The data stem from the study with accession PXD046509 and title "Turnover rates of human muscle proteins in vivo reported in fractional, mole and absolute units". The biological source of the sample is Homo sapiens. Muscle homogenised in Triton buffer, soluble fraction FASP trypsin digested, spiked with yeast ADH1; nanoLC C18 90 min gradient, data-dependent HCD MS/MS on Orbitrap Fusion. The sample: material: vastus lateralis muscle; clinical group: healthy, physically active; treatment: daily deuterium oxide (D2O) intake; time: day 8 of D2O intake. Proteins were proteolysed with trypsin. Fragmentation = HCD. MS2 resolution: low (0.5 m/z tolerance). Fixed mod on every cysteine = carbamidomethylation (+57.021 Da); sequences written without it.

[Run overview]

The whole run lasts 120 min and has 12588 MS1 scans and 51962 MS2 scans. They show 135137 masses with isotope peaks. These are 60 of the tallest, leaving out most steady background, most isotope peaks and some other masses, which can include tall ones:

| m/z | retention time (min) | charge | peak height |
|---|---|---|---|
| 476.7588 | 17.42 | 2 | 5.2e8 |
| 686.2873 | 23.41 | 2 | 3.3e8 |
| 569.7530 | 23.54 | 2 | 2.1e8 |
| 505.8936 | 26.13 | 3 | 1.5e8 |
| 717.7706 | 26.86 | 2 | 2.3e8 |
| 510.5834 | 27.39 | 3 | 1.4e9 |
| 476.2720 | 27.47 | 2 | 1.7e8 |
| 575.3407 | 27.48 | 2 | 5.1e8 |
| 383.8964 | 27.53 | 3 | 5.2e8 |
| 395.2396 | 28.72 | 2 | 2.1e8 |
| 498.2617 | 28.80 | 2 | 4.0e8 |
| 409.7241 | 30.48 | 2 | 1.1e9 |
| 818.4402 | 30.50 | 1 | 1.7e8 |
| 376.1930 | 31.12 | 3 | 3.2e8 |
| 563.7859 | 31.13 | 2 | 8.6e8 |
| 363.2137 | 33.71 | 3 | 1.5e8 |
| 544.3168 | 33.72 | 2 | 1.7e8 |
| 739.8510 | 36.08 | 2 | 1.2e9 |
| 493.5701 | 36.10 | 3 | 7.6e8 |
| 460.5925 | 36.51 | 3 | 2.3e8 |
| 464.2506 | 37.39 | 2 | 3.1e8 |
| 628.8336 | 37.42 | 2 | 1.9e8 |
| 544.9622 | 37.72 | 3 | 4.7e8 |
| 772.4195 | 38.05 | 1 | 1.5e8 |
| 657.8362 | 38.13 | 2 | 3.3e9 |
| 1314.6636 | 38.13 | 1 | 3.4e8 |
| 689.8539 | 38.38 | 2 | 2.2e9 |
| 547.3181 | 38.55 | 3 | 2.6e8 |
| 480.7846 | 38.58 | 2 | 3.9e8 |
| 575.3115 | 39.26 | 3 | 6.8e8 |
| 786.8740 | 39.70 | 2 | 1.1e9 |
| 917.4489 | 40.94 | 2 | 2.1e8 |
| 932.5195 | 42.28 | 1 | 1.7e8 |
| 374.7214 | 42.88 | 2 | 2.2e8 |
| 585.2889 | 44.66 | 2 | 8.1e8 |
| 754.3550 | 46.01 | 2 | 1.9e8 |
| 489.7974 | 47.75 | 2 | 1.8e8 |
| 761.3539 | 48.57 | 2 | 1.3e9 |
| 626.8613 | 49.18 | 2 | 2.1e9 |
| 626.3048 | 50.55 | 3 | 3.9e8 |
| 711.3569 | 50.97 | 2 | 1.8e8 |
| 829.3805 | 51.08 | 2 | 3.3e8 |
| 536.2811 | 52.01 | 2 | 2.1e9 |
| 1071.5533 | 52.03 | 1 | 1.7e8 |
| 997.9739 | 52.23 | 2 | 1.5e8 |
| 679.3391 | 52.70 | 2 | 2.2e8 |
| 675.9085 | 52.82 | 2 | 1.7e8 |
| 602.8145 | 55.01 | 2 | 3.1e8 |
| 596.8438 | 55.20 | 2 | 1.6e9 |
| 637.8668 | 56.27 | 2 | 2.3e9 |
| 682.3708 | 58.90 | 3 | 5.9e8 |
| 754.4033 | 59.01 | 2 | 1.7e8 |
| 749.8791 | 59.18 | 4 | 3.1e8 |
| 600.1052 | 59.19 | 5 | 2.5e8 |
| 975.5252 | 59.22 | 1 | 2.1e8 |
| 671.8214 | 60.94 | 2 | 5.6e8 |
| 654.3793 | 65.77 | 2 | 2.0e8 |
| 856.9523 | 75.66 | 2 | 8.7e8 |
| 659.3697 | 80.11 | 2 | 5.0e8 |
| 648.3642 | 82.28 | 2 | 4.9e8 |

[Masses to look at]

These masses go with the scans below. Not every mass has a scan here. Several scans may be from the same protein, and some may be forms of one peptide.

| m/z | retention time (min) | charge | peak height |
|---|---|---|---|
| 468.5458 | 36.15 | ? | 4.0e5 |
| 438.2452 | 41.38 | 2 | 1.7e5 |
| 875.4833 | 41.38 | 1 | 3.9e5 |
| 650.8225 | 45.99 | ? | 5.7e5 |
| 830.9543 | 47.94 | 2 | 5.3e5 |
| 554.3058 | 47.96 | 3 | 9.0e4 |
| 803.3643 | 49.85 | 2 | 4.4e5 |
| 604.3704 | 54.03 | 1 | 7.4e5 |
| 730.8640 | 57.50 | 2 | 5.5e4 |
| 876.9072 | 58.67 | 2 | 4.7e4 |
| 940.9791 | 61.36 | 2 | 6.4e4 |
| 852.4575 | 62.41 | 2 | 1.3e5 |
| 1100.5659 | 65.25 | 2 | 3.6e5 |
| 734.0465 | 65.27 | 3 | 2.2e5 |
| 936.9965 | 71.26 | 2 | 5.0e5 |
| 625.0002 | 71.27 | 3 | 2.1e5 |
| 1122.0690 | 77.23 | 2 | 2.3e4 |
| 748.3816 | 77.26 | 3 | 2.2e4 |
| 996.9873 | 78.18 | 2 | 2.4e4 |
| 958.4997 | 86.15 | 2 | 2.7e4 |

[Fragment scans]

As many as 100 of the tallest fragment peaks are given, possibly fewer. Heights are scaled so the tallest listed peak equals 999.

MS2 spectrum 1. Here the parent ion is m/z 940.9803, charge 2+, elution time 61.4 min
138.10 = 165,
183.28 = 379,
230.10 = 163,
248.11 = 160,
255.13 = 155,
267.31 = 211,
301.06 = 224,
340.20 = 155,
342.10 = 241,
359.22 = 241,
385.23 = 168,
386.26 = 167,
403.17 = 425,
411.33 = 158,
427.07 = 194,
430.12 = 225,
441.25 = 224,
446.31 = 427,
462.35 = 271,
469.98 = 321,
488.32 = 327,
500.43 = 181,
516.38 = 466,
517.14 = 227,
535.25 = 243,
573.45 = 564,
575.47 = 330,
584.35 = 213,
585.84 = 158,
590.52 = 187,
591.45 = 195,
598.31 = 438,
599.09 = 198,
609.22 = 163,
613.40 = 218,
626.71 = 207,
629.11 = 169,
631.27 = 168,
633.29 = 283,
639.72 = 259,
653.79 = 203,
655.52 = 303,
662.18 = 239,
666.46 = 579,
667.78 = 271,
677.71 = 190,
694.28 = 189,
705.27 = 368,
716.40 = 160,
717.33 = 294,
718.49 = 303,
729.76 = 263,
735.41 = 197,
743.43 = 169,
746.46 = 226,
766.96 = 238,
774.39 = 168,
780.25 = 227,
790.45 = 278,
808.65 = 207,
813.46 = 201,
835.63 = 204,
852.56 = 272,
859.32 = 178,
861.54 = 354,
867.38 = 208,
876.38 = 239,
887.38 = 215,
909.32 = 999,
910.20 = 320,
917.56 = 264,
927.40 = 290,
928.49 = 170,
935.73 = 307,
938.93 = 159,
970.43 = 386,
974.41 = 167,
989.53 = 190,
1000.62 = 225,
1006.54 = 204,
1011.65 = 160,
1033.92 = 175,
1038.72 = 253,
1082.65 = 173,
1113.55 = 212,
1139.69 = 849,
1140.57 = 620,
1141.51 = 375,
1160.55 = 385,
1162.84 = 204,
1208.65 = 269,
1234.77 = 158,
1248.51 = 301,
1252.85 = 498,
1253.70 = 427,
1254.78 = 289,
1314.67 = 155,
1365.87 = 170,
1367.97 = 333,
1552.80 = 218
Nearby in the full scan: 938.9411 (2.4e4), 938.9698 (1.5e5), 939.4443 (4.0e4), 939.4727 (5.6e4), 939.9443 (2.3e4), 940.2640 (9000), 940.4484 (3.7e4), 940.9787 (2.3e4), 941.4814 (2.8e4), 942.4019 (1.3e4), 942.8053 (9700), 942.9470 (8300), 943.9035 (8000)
Explained peaks: 359.22 (y3 +IVK); 446.31 (y4 +S); 694.28 (y6 +FT); 808.65 (y7 +N); 462.35 (y8^2 +D); 1038.72 (y9 +D); 1139.69 (y10 +T); 1252.85 (y11 +L); 1365.87 (y12 +I); 403.17 (b4); 516.38 (b5 +I); 1234.77 (y11-H2O); 183.28 (b2-H2O); 385.23 (b4-H2O); 488.32 (a5); 1140.57 (y10 M+1); 1253.70 (y11 M+1)
Peptide matches:
1. EASDIILTDDNFTSIVK (0.95)
Source protein: Plasma membrane calcium-transporting ATPase 3 (ATP2B3, Q16720) (or a close relative)

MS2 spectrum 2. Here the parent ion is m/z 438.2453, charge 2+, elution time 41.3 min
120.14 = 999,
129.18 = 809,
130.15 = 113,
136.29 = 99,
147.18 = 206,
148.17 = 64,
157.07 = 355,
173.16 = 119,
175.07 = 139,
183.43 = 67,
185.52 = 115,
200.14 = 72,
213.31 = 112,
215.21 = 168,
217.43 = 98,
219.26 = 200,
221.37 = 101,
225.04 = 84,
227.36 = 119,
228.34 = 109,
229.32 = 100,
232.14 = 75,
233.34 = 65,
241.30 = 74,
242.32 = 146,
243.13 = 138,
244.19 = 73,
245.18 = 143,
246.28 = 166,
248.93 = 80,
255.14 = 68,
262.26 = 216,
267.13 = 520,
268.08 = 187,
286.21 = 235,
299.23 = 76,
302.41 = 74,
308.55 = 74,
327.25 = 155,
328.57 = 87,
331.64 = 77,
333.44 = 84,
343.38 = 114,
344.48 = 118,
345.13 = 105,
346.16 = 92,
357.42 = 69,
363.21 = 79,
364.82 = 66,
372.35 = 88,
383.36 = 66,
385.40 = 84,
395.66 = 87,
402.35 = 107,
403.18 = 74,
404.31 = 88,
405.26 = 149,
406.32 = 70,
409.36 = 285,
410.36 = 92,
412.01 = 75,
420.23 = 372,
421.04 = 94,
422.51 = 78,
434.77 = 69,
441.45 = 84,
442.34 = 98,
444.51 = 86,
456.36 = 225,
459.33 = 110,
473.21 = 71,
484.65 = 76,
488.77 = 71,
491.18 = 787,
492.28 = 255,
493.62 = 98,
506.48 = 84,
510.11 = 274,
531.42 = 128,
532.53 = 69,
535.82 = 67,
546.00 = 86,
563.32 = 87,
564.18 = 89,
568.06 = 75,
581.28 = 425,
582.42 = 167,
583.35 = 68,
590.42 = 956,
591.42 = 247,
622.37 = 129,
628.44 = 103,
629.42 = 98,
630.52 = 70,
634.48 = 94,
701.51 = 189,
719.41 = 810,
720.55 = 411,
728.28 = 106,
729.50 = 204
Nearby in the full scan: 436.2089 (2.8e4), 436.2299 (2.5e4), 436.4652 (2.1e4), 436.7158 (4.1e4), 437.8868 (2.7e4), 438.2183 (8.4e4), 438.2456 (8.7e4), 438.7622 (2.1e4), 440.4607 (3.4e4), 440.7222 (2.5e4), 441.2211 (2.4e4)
Explained peaks: 147.18 (y1 +K); 246.28 (y2 +V); 420.23 (y4 +SS); 491.18 (y5 +A); 590.42 (y6 +V); 719.41 (y7 +E); 157.07 (b1 +(carb)-I); 286.21 (b2 +E); 385.40 (b3 +V); 456.36 (b4 +A); 729.50 (b7 +SSV); 129.18 (a1); 357.42 (a3); 421.04 (y4 M+1); 492.28 (y5 M+1); 591.42 (y6 M+1); 720.55 (y7 M+1)
Peptide matches:
1. (carb)-IEVASSVK (0.90)
Source protein: Sarcoplasmic/endoplasmic reticulum calcium ATPase 2 (ATP2A2, P16615)

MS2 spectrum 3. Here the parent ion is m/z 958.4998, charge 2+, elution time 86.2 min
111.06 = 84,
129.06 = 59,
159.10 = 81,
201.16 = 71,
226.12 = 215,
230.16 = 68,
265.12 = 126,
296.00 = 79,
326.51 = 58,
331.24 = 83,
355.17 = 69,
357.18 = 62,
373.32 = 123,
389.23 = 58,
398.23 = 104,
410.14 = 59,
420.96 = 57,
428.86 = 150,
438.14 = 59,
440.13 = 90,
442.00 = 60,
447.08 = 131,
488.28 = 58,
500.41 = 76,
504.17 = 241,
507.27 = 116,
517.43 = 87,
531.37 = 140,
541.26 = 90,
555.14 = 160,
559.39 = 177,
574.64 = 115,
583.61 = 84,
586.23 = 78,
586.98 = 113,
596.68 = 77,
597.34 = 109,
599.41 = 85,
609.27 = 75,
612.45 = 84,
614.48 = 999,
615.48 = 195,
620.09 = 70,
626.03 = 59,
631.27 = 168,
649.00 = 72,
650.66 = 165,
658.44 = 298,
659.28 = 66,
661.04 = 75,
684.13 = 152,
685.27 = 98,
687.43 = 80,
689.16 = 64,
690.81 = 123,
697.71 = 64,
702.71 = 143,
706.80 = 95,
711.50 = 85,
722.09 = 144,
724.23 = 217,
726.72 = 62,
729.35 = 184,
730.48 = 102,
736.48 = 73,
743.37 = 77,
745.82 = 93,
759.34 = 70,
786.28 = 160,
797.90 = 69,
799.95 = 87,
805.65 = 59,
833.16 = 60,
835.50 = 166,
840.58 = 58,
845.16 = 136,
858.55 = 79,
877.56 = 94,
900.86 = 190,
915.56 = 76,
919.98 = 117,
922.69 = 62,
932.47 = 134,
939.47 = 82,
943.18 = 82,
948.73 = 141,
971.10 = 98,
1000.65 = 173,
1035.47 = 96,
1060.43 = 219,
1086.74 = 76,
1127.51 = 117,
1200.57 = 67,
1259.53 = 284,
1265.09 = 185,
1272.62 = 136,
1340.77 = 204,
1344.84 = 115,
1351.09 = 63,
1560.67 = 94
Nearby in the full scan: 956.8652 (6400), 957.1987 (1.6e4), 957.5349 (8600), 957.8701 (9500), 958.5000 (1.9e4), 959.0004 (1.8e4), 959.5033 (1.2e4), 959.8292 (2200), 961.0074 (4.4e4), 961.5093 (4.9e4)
Explained peaks: 389.23 (y3 +NQK); 517.43 (y4 +Q); 614.48 (y5 +P); 840.58 (y7 +II); 373.32 (b3 +(carb)-TID); 559.39 (b4 +W); 658.44 (b5 +V); 729.35 (b6 +A); 129.06 (y1-H2O); 500.41 (y4-NH3); 597.34 (y5-NH3); 1340.77 (y12-NH3); 355.17 (b3-H2O); 541.26 (b4-H2O); 711.50 (b6-H2O); 858.55 (b7-H2O); 230.16 (a2); 531.37 (a4); 159.10 (imm. W); 615.48 (y5 M+1); 659.28 (b5 M+1); 730.48 (b6 M+1)
Peptide matches:
1. (carb)-TIDWVAFAEIIPQNQK (0.90)
Source protein: ATP synthase peripheral stalk subunit d, mitochondrial (ATP5PD, O75947)

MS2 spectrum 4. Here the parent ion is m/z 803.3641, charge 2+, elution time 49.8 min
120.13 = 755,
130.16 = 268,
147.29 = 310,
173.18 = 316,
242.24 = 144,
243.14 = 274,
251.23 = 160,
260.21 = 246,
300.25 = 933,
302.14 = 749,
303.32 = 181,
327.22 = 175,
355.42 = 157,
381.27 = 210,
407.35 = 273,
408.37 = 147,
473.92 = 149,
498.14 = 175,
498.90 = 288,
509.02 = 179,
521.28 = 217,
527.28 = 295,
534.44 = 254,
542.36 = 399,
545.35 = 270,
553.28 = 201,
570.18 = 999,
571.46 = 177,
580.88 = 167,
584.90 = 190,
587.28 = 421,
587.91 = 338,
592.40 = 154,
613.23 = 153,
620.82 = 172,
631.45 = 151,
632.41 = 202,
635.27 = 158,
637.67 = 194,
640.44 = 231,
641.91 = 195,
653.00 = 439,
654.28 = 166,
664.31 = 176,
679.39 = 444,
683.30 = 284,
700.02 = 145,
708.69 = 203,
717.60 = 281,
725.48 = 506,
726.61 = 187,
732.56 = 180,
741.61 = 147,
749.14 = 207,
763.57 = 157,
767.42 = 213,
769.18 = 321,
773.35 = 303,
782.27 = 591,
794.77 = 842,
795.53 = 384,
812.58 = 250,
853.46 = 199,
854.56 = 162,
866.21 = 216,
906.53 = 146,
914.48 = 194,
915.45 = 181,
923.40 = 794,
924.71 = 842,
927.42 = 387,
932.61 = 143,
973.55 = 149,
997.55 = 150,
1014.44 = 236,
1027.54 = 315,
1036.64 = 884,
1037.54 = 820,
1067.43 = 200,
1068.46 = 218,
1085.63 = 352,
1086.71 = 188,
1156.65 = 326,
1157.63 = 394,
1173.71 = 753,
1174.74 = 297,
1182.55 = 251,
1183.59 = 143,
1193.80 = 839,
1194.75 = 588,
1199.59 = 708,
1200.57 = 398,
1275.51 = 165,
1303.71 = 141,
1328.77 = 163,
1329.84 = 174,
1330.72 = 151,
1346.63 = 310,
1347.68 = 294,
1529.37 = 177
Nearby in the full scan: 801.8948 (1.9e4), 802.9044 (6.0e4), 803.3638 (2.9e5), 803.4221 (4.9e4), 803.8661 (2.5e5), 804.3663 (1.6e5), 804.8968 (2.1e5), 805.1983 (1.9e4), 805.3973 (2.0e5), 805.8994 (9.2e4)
Explained peaks: 147.29 (y1 +K); 260.21 (y2 +I); 407.35 (y3 +F); 521.28 (y4 +N); 592.40 (y5 +A); 679.39 (y6 +S); 923.40 (y8 +ED); 1036.64 (y9 +L); 1173.71 (y10 +H); 587.28 (y10^2); 653.00 (y11^2 +M); 717.60 (y12^2 +E); 173.18 (b1 +(carb)-E); 302.14 (b2 +E); 570.18 (b4 +MH); 683.30 (b5 +L); 812.58 (b6 +E); 927.42 (b7 +D); 1014.44 (b8 +S); 1085.63 (b9 +A); 1199.59 (b10 +N); 1346.63 (b11 +F); 130.16 (y1-NH3); 242.24 (y2-H2O); 906.53 (y8-NH3); 1067.43 (b9-H2O); 1182.55 (b10-NH3); 794.77 (prec-H2O^2); 120.13 (imm. F); 1086.71 (b9 M+1); 1174.74 (y10 M+1); 1183.59 (b10-NH3 M+1); 1200.57 (b10 M+1); 1347.68 (b11 M+1)
Peptide matches:
1. (carb)-EEMHLEDSANFIK (0.85)
2. anything else (0.15)
Source protein: Sarcoplasmic/endoplasmic reticulum calcium ATPase 2 (ATP2A2, P16615)

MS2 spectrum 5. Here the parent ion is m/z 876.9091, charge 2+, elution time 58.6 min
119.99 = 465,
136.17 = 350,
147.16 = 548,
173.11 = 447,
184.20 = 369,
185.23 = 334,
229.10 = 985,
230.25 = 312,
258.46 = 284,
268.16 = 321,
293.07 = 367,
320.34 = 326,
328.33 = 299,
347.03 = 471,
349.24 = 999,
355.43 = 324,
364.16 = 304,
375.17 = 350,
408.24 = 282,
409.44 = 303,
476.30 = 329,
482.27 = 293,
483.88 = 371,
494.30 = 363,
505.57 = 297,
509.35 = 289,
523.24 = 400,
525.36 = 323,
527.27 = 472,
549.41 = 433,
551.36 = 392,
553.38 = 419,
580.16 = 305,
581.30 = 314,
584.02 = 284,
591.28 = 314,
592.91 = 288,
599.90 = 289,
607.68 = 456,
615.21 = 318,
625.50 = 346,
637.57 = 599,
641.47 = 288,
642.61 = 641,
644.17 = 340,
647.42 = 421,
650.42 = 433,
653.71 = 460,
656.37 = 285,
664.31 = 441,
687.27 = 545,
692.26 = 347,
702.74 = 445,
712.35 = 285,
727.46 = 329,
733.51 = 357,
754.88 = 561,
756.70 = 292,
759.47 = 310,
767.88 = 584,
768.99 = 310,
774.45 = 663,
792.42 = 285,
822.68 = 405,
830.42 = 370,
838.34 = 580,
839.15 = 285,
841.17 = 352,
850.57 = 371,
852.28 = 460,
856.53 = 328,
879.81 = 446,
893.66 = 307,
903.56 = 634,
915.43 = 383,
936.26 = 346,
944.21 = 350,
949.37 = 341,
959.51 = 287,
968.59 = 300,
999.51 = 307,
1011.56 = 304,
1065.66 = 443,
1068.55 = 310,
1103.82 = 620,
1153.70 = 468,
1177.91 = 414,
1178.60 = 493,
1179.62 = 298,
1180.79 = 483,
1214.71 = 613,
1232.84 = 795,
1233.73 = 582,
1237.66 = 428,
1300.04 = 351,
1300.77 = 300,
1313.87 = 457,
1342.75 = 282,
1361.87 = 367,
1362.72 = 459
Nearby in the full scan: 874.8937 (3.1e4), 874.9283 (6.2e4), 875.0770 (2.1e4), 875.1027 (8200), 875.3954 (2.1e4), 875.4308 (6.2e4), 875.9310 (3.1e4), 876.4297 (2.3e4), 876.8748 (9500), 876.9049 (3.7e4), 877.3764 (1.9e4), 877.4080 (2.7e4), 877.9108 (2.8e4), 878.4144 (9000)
Explained peaks: 147.16 (y1 +K); 637.57 (y5); 774.45 (y6 +H); 903.56 (y7 +E); 1103.82 (y9 +SL); 1232.84 (y10 +E); 1361.87 (y11 +E); 229.10 (b2 +(carb)-NA); 650.42 (b5 +YEE); 850.57 (b7 +SL); 364.16 (a3); 119.99 (imm. F); 136.17 (imm. Y); 1233.73 (y10 M+1)
Peptide matches:
1. (carb)-NAYEESLEHLETFK (0.75)
2. anything else (0.25)
Source protein: Myosin-7 (MYH7, P12883) (or a close relative), if the peptide is right

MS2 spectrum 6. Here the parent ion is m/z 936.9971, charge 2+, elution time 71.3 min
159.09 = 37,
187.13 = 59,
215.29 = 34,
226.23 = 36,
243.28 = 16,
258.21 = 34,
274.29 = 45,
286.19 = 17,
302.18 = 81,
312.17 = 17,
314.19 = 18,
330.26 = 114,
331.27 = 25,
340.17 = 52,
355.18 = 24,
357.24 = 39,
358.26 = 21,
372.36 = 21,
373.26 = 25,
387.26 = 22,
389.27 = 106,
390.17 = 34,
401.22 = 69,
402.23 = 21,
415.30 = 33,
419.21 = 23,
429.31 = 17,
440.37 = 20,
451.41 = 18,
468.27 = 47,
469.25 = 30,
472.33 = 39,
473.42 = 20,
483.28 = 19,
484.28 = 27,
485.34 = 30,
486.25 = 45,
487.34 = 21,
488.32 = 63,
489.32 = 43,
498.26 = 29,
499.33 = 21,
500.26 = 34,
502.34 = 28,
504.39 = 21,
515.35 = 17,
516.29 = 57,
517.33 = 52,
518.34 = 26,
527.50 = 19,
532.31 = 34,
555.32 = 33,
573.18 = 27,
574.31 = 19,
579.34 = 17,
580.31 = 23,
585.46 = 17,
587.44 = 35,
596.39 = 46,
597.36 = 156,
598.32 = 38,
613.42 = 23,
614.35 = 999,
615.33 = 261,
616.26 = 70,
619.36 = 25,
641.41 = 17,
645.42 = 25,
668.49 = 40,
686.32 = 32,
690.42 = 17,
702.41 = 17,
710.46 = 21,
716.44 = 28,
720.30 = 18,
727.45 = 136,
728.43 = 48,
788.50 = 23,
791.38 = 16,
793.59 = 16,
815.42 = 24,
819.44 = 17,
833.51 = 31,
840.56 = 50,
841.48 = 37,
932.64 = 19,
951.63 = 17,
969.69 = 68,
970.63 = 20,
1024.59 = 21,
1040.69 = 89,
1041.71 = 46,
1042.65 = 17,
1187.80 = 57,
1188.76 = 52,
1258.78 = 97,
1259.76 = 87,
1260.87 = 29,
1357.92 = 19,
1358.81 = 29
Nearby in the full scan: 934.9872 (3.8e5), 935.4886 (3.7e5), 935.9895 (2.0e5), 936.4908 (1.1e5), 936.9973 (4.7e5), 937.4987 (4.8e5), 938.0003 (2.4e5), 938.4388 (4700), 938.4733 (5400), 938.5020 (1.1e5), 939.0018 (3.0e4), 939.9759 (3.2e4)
Relative to scan 3, this peptide measures about 43.01 Da lighter. The peaks in common include scan 3's y3, y4, y5 and y7. Shifted by that mass: that scan's b3 to 330.26, b4 to 516.29, b5 to 615.33, b6 to 686.32.
Explained peaks: 389.27 (y3 +NQK); 517.33 (y4 +Q); 614.35 (y5 +P); 727.45 (y6 +I); 840.56 (y7 +I); 969.69 (y8 +E); 485.34 (y8^2); 1040.69 (y9 +A); 1187.80 (y10 +F); 1258.78 (y11 +A); 215.29 (b2 +TI); 330.26 (b3 +D); 516.29 (b4 +W); 615.33 (b5 +V); 686.32 (b6 +A); 833.51 (b7 +F); 1259.76 (b11); 258.21 (y2-NH3); 500.26 (y4-NH3); 596.39 (y5-H2O); 710.46 (y6-NH3); 951.63 (y8-H2O); 312.17 (b3-H2O); 498.26 (b4-H2O); 668.49 (b6-H2O); 815.42 (b7-H2O); 187.13 (a2); 302.18 (a3); 488.32 (a4); 587.44 (a5); 597.36 (b5-H2O or y5-NH3); 159.09 (imm. W); 390.17 (y3 M+1); 616.26 (b5 M+1); 728.43 (y6 M+1); 970.63 (y8 M+1); 1041.71 (y9 M+1); 1188.76 (y10 M+1); 1260.87 (b11 M+1)
Peptide matches:
1. TIDWVAFAEIIPQNQK (0.99)
Source protein: ATP synthase peripheral stalk subunit d, mitochondrial (ATP5PD, O75947)

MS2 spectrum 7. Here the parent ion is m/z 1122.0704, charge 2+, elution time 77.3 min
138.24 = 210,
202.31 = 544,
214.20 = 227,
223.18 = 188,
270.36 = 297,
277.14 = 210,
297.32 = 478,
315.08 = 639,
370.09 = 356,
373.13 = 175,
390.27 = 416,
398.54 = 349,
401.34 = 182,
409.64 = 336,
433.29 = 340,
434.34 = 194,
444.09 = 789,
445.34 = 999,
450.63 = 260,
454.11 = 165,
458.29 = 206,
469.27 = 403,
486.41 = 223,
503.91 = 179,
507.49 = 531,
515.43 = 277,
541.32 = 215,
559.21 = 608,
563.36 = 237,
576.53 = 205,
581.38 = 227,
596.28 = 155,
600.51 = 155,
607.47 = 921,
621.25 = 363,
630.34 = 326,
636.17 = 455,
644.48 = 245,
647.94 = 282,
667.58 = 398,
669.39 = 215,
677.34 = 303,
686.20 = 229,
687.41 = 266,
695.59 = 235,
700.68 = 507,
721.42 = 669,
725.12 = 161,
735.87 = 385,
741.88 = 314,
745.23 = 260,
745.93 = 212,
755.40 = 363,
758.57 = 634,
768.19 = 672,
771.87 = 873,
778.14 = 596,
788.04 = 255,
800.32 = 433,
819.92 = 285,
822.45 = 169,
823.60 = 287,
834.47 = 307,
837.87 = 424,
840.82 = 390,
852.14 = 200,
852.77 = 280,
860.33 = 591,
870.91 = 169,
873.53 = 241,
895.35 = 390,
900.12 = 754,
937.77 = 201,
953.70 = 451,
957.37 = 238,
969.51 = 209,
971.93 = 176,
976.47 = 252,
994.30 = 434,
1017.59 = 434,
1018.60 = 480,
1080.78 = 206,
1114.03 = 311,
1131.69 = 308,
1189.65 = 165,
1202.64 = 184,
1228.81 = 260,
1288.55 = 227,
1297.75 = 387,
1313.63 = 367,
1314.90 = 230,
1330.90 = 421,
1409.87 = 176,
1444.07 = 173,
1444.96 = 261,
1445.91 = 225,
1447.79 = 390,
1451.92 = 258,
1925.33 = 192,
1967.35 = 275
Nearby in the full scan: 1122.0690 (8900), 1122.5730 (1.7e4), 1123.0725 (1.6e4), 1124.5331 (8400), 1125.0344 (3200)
Explained peaks: 607.47 (y6); 1017.59 (y10); 1131.69 (y11 +N); 1202.64 (y12 +A); 1330.90 (y13 +Q); 202.31 (b2 +(carb)-GT); 315.08 (b3 +L); 444.09 (b4 +E); 559.21 (b5 +D); 687.41 (b6 +Q); 800.32 (b7 +I); 541.32 (b5-H2O); 669.39 (b6-H2O); 895.35 (b8-H2O)
Peptide matches:
1. (carb)-GTLEDQIIQANPALEAFGNAK (0.90)
Source protein: Myosin-7 (MYH7, P12883) (or a close relative)

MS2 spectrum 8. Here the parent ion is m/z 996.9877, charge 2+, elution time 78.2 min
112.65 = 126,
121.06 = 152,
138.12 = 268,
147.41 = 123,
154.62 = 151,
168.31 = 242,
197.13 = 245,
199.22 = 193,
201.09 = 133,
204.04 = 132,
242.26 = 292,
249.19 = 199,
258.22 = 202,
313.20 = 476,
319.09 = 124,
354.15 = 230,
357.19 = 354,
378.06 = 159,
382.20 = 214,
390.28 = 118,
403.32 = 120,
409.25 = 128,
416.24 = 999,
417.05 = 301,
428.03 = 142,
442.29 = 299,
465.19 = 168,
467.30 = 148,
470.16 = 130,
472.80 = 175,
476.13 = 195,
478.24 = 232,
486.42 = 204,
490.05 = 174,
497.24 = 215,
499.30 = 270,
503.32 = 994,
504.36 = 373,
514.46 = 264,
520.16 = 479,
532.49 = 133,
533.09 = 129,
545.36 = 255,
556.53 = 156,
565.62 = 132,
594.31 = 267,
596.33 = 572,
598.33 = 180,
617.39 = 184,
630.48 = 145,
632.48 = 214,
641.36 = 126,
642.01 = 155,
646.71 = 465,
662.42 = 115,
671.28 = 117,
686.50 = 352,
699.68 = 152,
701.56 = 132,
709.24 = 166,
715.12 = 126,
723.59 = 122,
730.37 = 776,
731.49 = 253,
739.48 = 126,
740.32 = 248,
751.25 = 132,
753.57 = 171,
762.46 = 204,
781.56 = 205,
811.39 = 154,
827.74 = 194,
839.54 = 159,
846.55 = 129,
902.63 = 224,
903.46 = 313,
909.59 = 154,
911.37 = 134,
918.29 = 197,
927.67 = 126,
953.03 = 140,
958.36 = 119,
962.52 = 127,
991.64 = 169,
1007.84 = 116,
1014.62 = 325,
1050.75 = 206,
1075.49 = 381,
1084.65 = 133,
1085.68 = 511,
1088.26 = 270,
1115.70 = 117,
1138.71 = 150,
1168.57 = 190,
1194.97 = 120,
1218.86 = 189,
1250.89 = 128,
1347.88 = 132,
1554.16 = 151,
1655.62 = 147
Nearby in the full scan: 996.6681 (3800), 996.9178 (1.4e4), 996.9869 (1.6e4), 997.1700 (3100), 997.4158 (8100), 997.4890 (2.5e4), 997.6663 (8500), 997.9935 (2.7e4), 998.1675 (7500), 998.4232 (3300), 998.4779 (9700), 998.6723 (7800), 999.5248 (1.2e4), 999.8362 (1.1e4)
Explained peaks: 319.09 (y3 +DGK); 416.24 (y4 +P); 503.32 (y5 +S); 730.37 (y7 +NI); 1014.62 (y10 +NGI); 1085.68 (y11 +A); 242.26 (b2 +(carb)-VV); 313.20 (b3 +A); 442.29 (b4 +E); 499.30 (b5 +G); 598.33 (y6-H2O); 1075.49 (b10-H2O); 417.05 (y4 M+1); 504.36 (y5 M+1); 731.49 (y7 M+1)
Peptide matches:
1. (carb)-VVAEGFDFANGINISPDGK (0.90)
Source protein: Serum paraoxonase/arylesterase 1 (PON1, P27169)

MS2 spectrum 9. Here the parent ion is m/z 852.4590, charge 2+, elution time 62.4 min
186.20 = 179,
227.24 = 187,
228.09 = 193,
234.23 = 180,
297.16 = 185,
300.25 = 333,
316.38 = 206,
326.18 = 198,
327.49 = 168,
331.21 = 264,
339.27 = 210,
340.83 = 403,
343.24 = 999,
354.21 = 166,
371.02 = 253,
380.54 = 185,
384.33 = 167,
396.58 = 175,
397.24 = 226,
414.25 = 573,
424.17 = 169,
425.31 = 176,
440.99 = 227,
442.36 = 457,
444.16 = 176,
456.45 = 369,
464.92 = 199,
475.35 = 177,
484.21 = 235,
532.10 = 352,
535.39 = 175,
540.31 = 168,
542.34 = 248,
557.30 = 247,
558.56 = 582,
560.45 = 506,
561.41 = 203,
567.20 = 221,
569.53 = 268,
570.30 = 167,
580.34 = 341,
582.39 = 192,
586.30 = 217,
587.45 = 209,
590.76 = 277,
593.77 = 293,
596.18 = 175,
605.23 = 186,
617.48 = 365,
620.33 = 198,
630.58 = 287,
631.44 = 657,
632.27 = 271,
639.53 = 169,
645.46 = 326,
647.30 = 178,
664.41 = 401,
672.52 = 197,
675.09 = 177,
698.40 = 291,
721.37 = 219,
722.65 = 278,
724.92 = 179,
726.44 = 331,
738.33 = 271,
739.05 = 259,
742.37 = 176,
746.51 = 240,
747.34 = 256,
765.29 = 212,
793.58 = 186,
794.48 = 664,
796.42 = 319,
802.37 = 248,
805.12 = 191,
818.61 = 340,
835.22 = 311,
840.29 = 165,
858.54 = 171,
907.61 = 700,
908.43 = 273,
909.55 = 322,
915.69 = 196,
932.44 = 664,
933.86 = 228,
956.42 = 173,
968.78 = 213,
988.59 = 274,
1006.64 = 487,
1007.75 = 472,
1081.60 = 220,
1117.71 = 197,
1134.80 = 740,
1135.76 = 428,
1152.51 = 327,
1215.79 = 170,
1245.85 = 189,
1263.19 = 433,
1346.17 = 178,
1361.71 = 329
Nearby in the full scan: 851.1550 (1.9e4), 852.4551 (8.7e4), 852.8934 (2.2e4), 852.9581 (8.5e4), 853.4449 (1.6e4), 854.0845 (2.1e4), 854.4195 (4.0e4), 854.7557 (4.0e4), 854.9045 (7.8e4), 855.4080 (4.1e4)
Explained peaks: 331.21 (y3 +LAK); 560.45 (y6 +TGA); 631.44 (y7 +A); 794.48 (y8 +Y); 907.61 (y9 +I); 1006.64 (y10 +V); 1134.80 (y11 +Q); 1361.71 (y13 +VQ); 343.24 (b3 +(carb)-GQN); 442.36 (b4 +V); 570.30 (b5 +Q); 698.40 (b6 +Q); 384.33 (y4-H2O); 1117.71 (y11-NH3); 326.18 (b3-NH3); 425.31 (b4-NH3); 414.25 (a4); 542.34 (a5); 1245.85 (b11 or y12-NH3); 561.41 (y6 M+1); 632.27 (y7 M+1); 908.43 (y9 M+1); 1135.76 (y11 M+1)
Peptide matches:
1. (carb)-GQNVQQVIYATGALAK (0.70)
2. anything else (0.30)
Source protein: Myosin-7 (MYH7, P12883), if the peptide is right

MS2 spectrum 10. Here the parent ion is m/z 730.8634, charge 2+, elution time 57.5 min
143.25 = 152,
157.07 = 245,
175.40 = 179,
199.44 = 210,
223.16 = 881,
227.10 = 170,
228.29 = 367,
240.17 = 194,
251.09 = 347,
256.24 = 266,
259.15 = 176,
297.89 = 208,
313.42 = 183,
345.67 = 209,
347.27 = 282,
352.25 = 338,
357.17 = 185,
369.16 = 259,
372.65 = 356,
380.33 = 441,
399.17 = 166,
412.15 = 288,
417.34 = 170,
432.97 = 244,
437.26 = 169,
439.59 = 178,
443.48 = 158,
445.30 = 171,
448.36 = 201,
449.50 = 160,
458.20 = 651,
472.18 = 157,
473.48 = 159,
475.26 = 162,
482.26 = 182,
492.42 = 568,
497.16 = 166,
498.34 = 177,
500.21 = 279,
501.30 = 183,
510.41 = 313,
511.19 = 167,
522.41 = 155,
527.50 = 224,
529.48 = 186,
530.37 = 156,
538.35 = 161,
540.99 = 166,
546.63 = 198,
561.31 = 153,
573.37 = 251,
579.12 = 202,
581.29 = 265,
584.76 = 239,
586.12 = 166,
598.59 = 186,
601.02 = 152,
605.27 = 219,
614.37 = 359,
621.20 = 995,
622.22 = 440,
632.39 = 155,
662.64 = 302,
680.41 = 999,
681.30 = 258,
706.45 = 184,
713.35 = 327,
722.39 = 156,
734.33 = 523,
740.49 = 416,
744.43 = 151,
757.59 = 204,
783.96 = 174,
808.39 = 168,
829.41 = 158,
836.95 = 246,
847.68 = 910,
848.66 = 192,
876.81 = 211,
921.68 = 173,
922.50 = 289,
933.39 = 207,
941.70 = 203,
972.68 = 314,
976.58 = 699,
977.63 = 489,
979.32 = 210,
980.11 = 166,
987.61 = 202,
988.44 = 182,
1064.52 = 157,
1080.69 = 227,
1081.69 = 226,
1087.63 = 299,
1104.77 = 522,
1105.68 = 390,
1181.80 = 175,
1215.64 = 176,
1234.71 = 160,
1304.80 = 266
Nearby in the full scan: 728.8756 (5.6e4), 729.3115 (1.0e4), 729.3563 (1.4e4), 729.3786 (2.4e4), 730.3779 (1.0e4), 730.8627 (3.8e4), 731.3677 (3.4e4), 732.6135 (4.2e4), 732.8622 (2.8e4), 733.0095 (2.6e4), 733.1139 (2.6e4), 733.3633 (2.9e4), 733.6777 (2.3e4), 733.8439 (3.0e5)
Explained peaks: 175.40 (y1 +R); 492.42 (y4 +TSE); 621.20 (y5 +E); 734.33 (y6 +I); 847.68 (y7 +L); 976.58 (y8 +E); 1104.77 (y9 +Q); 1304.80 (y11 +AE); 157.07 (b1 +(carb)-L); 228.29 (b2 +A); 357.17 (b3 +E); 614.37 (b5 +QE); 1087.63 (y9-NH3); 1215.64 (y10-H2O); 622.22 (y5 M+1); 848.66 (y7 M+1); 977.63 (y8 M+1); 1105.68 (y9 M+1)
Peptide matches:
1. (carb)-LAEQELIETSER (0.85)
2. anything else (0.15)
Source protein: Myosin-7 (MYH7, P12883) (or a close relative)

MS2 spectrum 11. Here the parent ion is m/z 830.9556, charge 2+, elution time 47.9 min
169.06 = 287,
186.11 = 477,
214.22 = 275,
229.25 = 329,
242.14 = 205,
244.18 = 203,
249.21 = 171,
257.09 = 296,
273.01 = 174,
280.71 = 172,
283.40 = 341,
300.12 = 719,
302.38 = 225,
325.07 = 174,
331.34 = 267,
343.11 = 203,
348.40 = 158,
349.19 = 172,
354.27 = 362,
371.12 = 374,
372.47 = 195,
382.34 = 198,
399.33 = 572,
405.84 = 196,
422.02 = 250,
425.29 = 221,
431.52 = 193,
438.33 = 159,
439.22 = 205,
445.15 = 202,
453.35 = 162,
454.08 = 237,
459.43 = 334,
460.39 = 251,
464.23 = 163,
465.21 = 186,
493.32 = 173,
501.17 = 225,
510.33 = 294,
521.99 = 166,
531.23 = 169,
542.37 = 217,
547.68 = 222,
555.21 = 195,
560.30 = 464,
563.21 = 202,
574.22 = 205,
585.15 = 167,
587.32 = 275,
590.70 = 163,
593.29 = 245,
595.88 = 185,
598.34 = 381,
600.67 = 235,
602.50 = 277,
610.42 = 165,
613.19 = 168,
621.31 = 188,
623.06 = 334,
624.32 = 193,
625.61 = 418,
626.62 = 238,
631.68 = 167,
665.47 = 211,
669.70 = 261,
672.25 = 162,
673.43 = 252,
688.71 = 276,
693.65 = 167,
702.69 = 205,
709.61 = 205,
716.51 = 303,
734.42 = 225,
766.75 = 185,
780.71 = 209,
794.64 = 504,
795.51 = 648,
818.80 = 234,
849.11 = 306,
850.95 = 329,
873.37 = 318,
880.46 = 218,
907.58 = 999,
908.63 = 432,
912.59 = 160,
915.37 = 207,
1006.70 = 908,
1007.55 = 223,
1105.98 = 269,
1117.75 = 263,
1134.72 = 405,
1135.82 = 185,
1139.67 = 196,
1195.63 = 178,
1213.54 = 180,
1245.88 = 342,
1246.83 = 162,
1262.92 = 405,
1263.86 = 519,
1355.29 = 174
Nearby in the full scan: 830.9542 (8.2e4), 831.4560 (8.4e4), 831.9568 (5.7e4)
Explained peaks: 331.34 (y3 +LAK); 459.43 (y5 +GA); 560.30 (y6 +T); 794.64 (y8 +YA); 907.58 (y9 +I); 1006.70 (y10 +V); 1134.72 (y11 +Q); 1262.92 (y12 +Q); 186.11 (b2 +GQ); 300.12 (b3 +N); 399.33 (b4 +V); 542.37 (y6-H2O); 1117.75 (y11-NH3); 169.06 (b2-NH3); 382.34 (b4-NH3); 510.33 (b5-NH3); 908.63 (y9 M+1); 1007.55 (y10 M+1); 1135.82 (y11 M+1)
Peptide matches:
1. GQNVQQVIYATGALAK (0.99)
Source protein: Myosin-7 (MYH7, P12883)

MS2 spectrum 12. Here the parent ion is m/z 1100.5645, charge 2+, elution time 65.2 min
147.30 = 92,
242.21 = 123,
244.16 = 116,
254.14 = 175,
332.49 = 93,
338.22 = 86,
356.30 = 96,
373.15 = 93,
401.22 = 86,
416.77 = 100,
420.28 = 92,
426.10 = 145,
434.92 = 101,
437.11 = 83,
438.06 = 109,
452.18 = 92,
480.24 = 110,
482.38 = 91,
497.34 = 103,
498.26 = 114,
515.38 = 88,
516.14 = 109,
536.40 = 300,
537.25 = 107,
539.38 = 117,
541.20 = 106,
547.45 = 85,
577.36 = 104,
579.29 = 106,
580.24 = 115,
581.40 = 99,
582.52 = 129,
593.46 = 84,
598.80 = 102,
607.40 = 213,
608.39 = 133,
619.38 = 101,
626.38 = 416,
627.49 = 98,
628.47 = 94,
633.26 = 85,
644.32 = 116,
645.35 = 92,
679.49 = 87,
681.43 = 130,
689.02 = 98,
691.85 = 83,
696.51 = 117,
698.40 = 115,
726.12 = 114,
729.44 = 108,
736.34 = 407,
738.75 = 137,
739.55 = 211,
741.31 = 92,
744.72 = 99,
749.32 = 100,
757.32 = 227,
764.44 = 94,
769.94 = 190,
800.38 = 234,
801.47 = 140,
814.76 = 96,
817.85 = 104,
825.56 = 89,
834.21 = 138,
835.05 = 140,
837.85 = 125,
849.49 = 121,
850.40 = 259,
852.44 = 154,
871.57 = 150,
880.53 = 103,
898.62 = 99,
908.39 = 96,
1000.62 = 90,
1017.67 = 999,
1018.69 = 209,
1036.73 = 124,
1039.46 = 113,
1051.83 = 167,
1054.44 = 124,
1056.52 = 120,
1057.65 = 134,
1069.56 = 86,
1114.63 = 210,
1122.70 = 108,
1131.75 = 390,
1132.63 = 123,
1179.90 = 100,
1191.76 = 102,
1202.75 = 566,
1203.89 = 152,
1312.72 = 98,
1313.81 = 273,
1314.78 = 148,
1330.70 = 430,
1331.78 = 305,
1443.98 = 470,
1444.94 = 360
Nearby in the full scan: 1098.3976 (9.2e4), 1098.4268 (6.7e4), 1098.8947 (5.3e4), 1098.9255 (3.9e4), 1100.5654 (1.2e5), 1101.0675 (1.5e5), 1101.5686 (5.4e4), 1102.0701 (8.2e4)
Compared with scan 7, this peptide measures about 43.01 Da lighter. Recurring here: scan 7's y6, y10, y11, y12 and y13. Moved by the same mass: that scan's b4 to 401.22, b5 to 516.14, b6 to 644.32, b7 to 757.32.
Explained peaks: 147.30 (y1 +K); 332.49 (y3 +NA); 536.40 (y5 +FG); 607.40 (y6 +A); 736.34 (y7 +E); 849.49 (y8 +L); 1017.67 (y10 +PA); 1131.75 (y11 +N); 1202.75 (y12 +A); 1330.70 (y13 +Q); 1443.98 (y14 +I); 401.22 (b4); 516.14 (b5 +D); 644.32 (b6 +Q); 757.32 (b7 +I); 1069.56 (b10 +IQA); 1000.62 (y10-NH3); 254.14 (b3-H2O); 498.26 (b5-H2O); 626.38 (b6-H2O); 739.55 (b7-H2O); 852.44 (b8-H2O); 244.16 (a3); 729.44 (a7); 537.25 (y5 M+1); 1018.69 (y10 M+1); 1132.63 (y11 M+1); 1203.89 (y12 M+1); 1331.78 (y13 M+1); 1444.94 (y14 M+1)
Peptide matches:
1. GTLEDQIIQANPALEAFGNAK (0.99)
Source protein: Myosin-7 (MYH7, P12883) (or a close relative)

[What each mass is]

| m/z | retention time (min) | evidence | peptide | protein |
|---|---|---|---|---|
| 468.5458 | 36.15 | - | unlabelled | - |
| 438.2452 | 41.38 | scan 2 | (carb)-IEVASSVK | ATP2A2 |
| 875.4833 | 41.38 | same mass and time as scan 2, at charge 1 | (carb)-IEVASSVK | ATP2A2 |
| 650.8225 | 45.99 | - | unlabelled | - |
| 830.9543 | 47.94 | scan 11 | GQNVQQVIYATGALAK | MYH7 |
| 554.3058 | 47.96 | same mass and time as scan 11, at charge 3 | GQNVQQVIYATGALAK | MYH7 |
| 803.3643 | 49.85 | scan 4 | (carb)-EEMHLEDSANFIK | ATP2A2 |
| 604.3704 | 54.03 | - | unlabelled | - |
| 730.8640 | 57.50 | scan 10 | (carb)-LAEQELIETSER | MYH7 (or a close relative) |
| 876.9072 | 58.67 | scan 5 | (carb)-NAYEESLEHLETFK (uncertain) | MYH7 (or a close relative), if the peptide is right |
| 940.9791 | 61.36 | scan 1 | EASDIILTDDNFTSIVK | ATP2B3 (or a close relative) |
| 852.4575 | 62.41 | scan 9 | (carb)-GQNVQQVIYATGALAK (uncertain) | MYH7, if the peptide is right |
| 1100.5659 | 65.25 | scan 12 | GTLEDQIIQANPALEAFGNAK | MYH7 (or a close relative) |
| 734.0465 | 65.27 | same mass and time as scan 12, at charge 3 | GTLEDQIIQANPALEAFGNAK | MYH7 (or a close relative) |
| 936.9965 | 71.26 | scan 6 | TIDWVAFAEIIPQNQK | ATP5PD |
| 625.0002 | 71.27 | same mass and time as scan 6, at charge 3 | TIDWVAFAEIIPQNQK | ATP5PD |
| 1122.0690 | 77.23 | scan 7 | (carb)-GTLEDQIIQANPALEAFGNAK | MYH7 (or a close relative) |
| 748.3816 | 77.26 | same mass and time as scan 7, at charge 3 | (carb)-GTLEDQIIQANPALEAFGNAK | MYH7 (or a close relative) |
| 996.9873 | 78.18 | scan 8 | (carb)-VVAEGFDFANGINISPDGK | PON1 |
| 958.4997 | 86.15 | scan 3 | (carb)-TIDWVAFAEIIPQNQK | ATP5PD |

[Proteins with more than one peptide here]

- Scans 2 and 4: 2 peptides of Sarcoplasmic/endoplasmic reticulum calcium ATPase 2 (ATP2A2, P16615). These scans cover residues 573-585 and 604-611 of its 1042 residues.
- Scans 7, 10, 11 and 12: 3 peptides of Myosin-7 (MYH7, P12883). These scans cover residues 214-234, 414-429 and 1701-1712 of its 1935 residues. 2 of the peptides could also come from a close relative. Scans 5 and 9 may belong here too.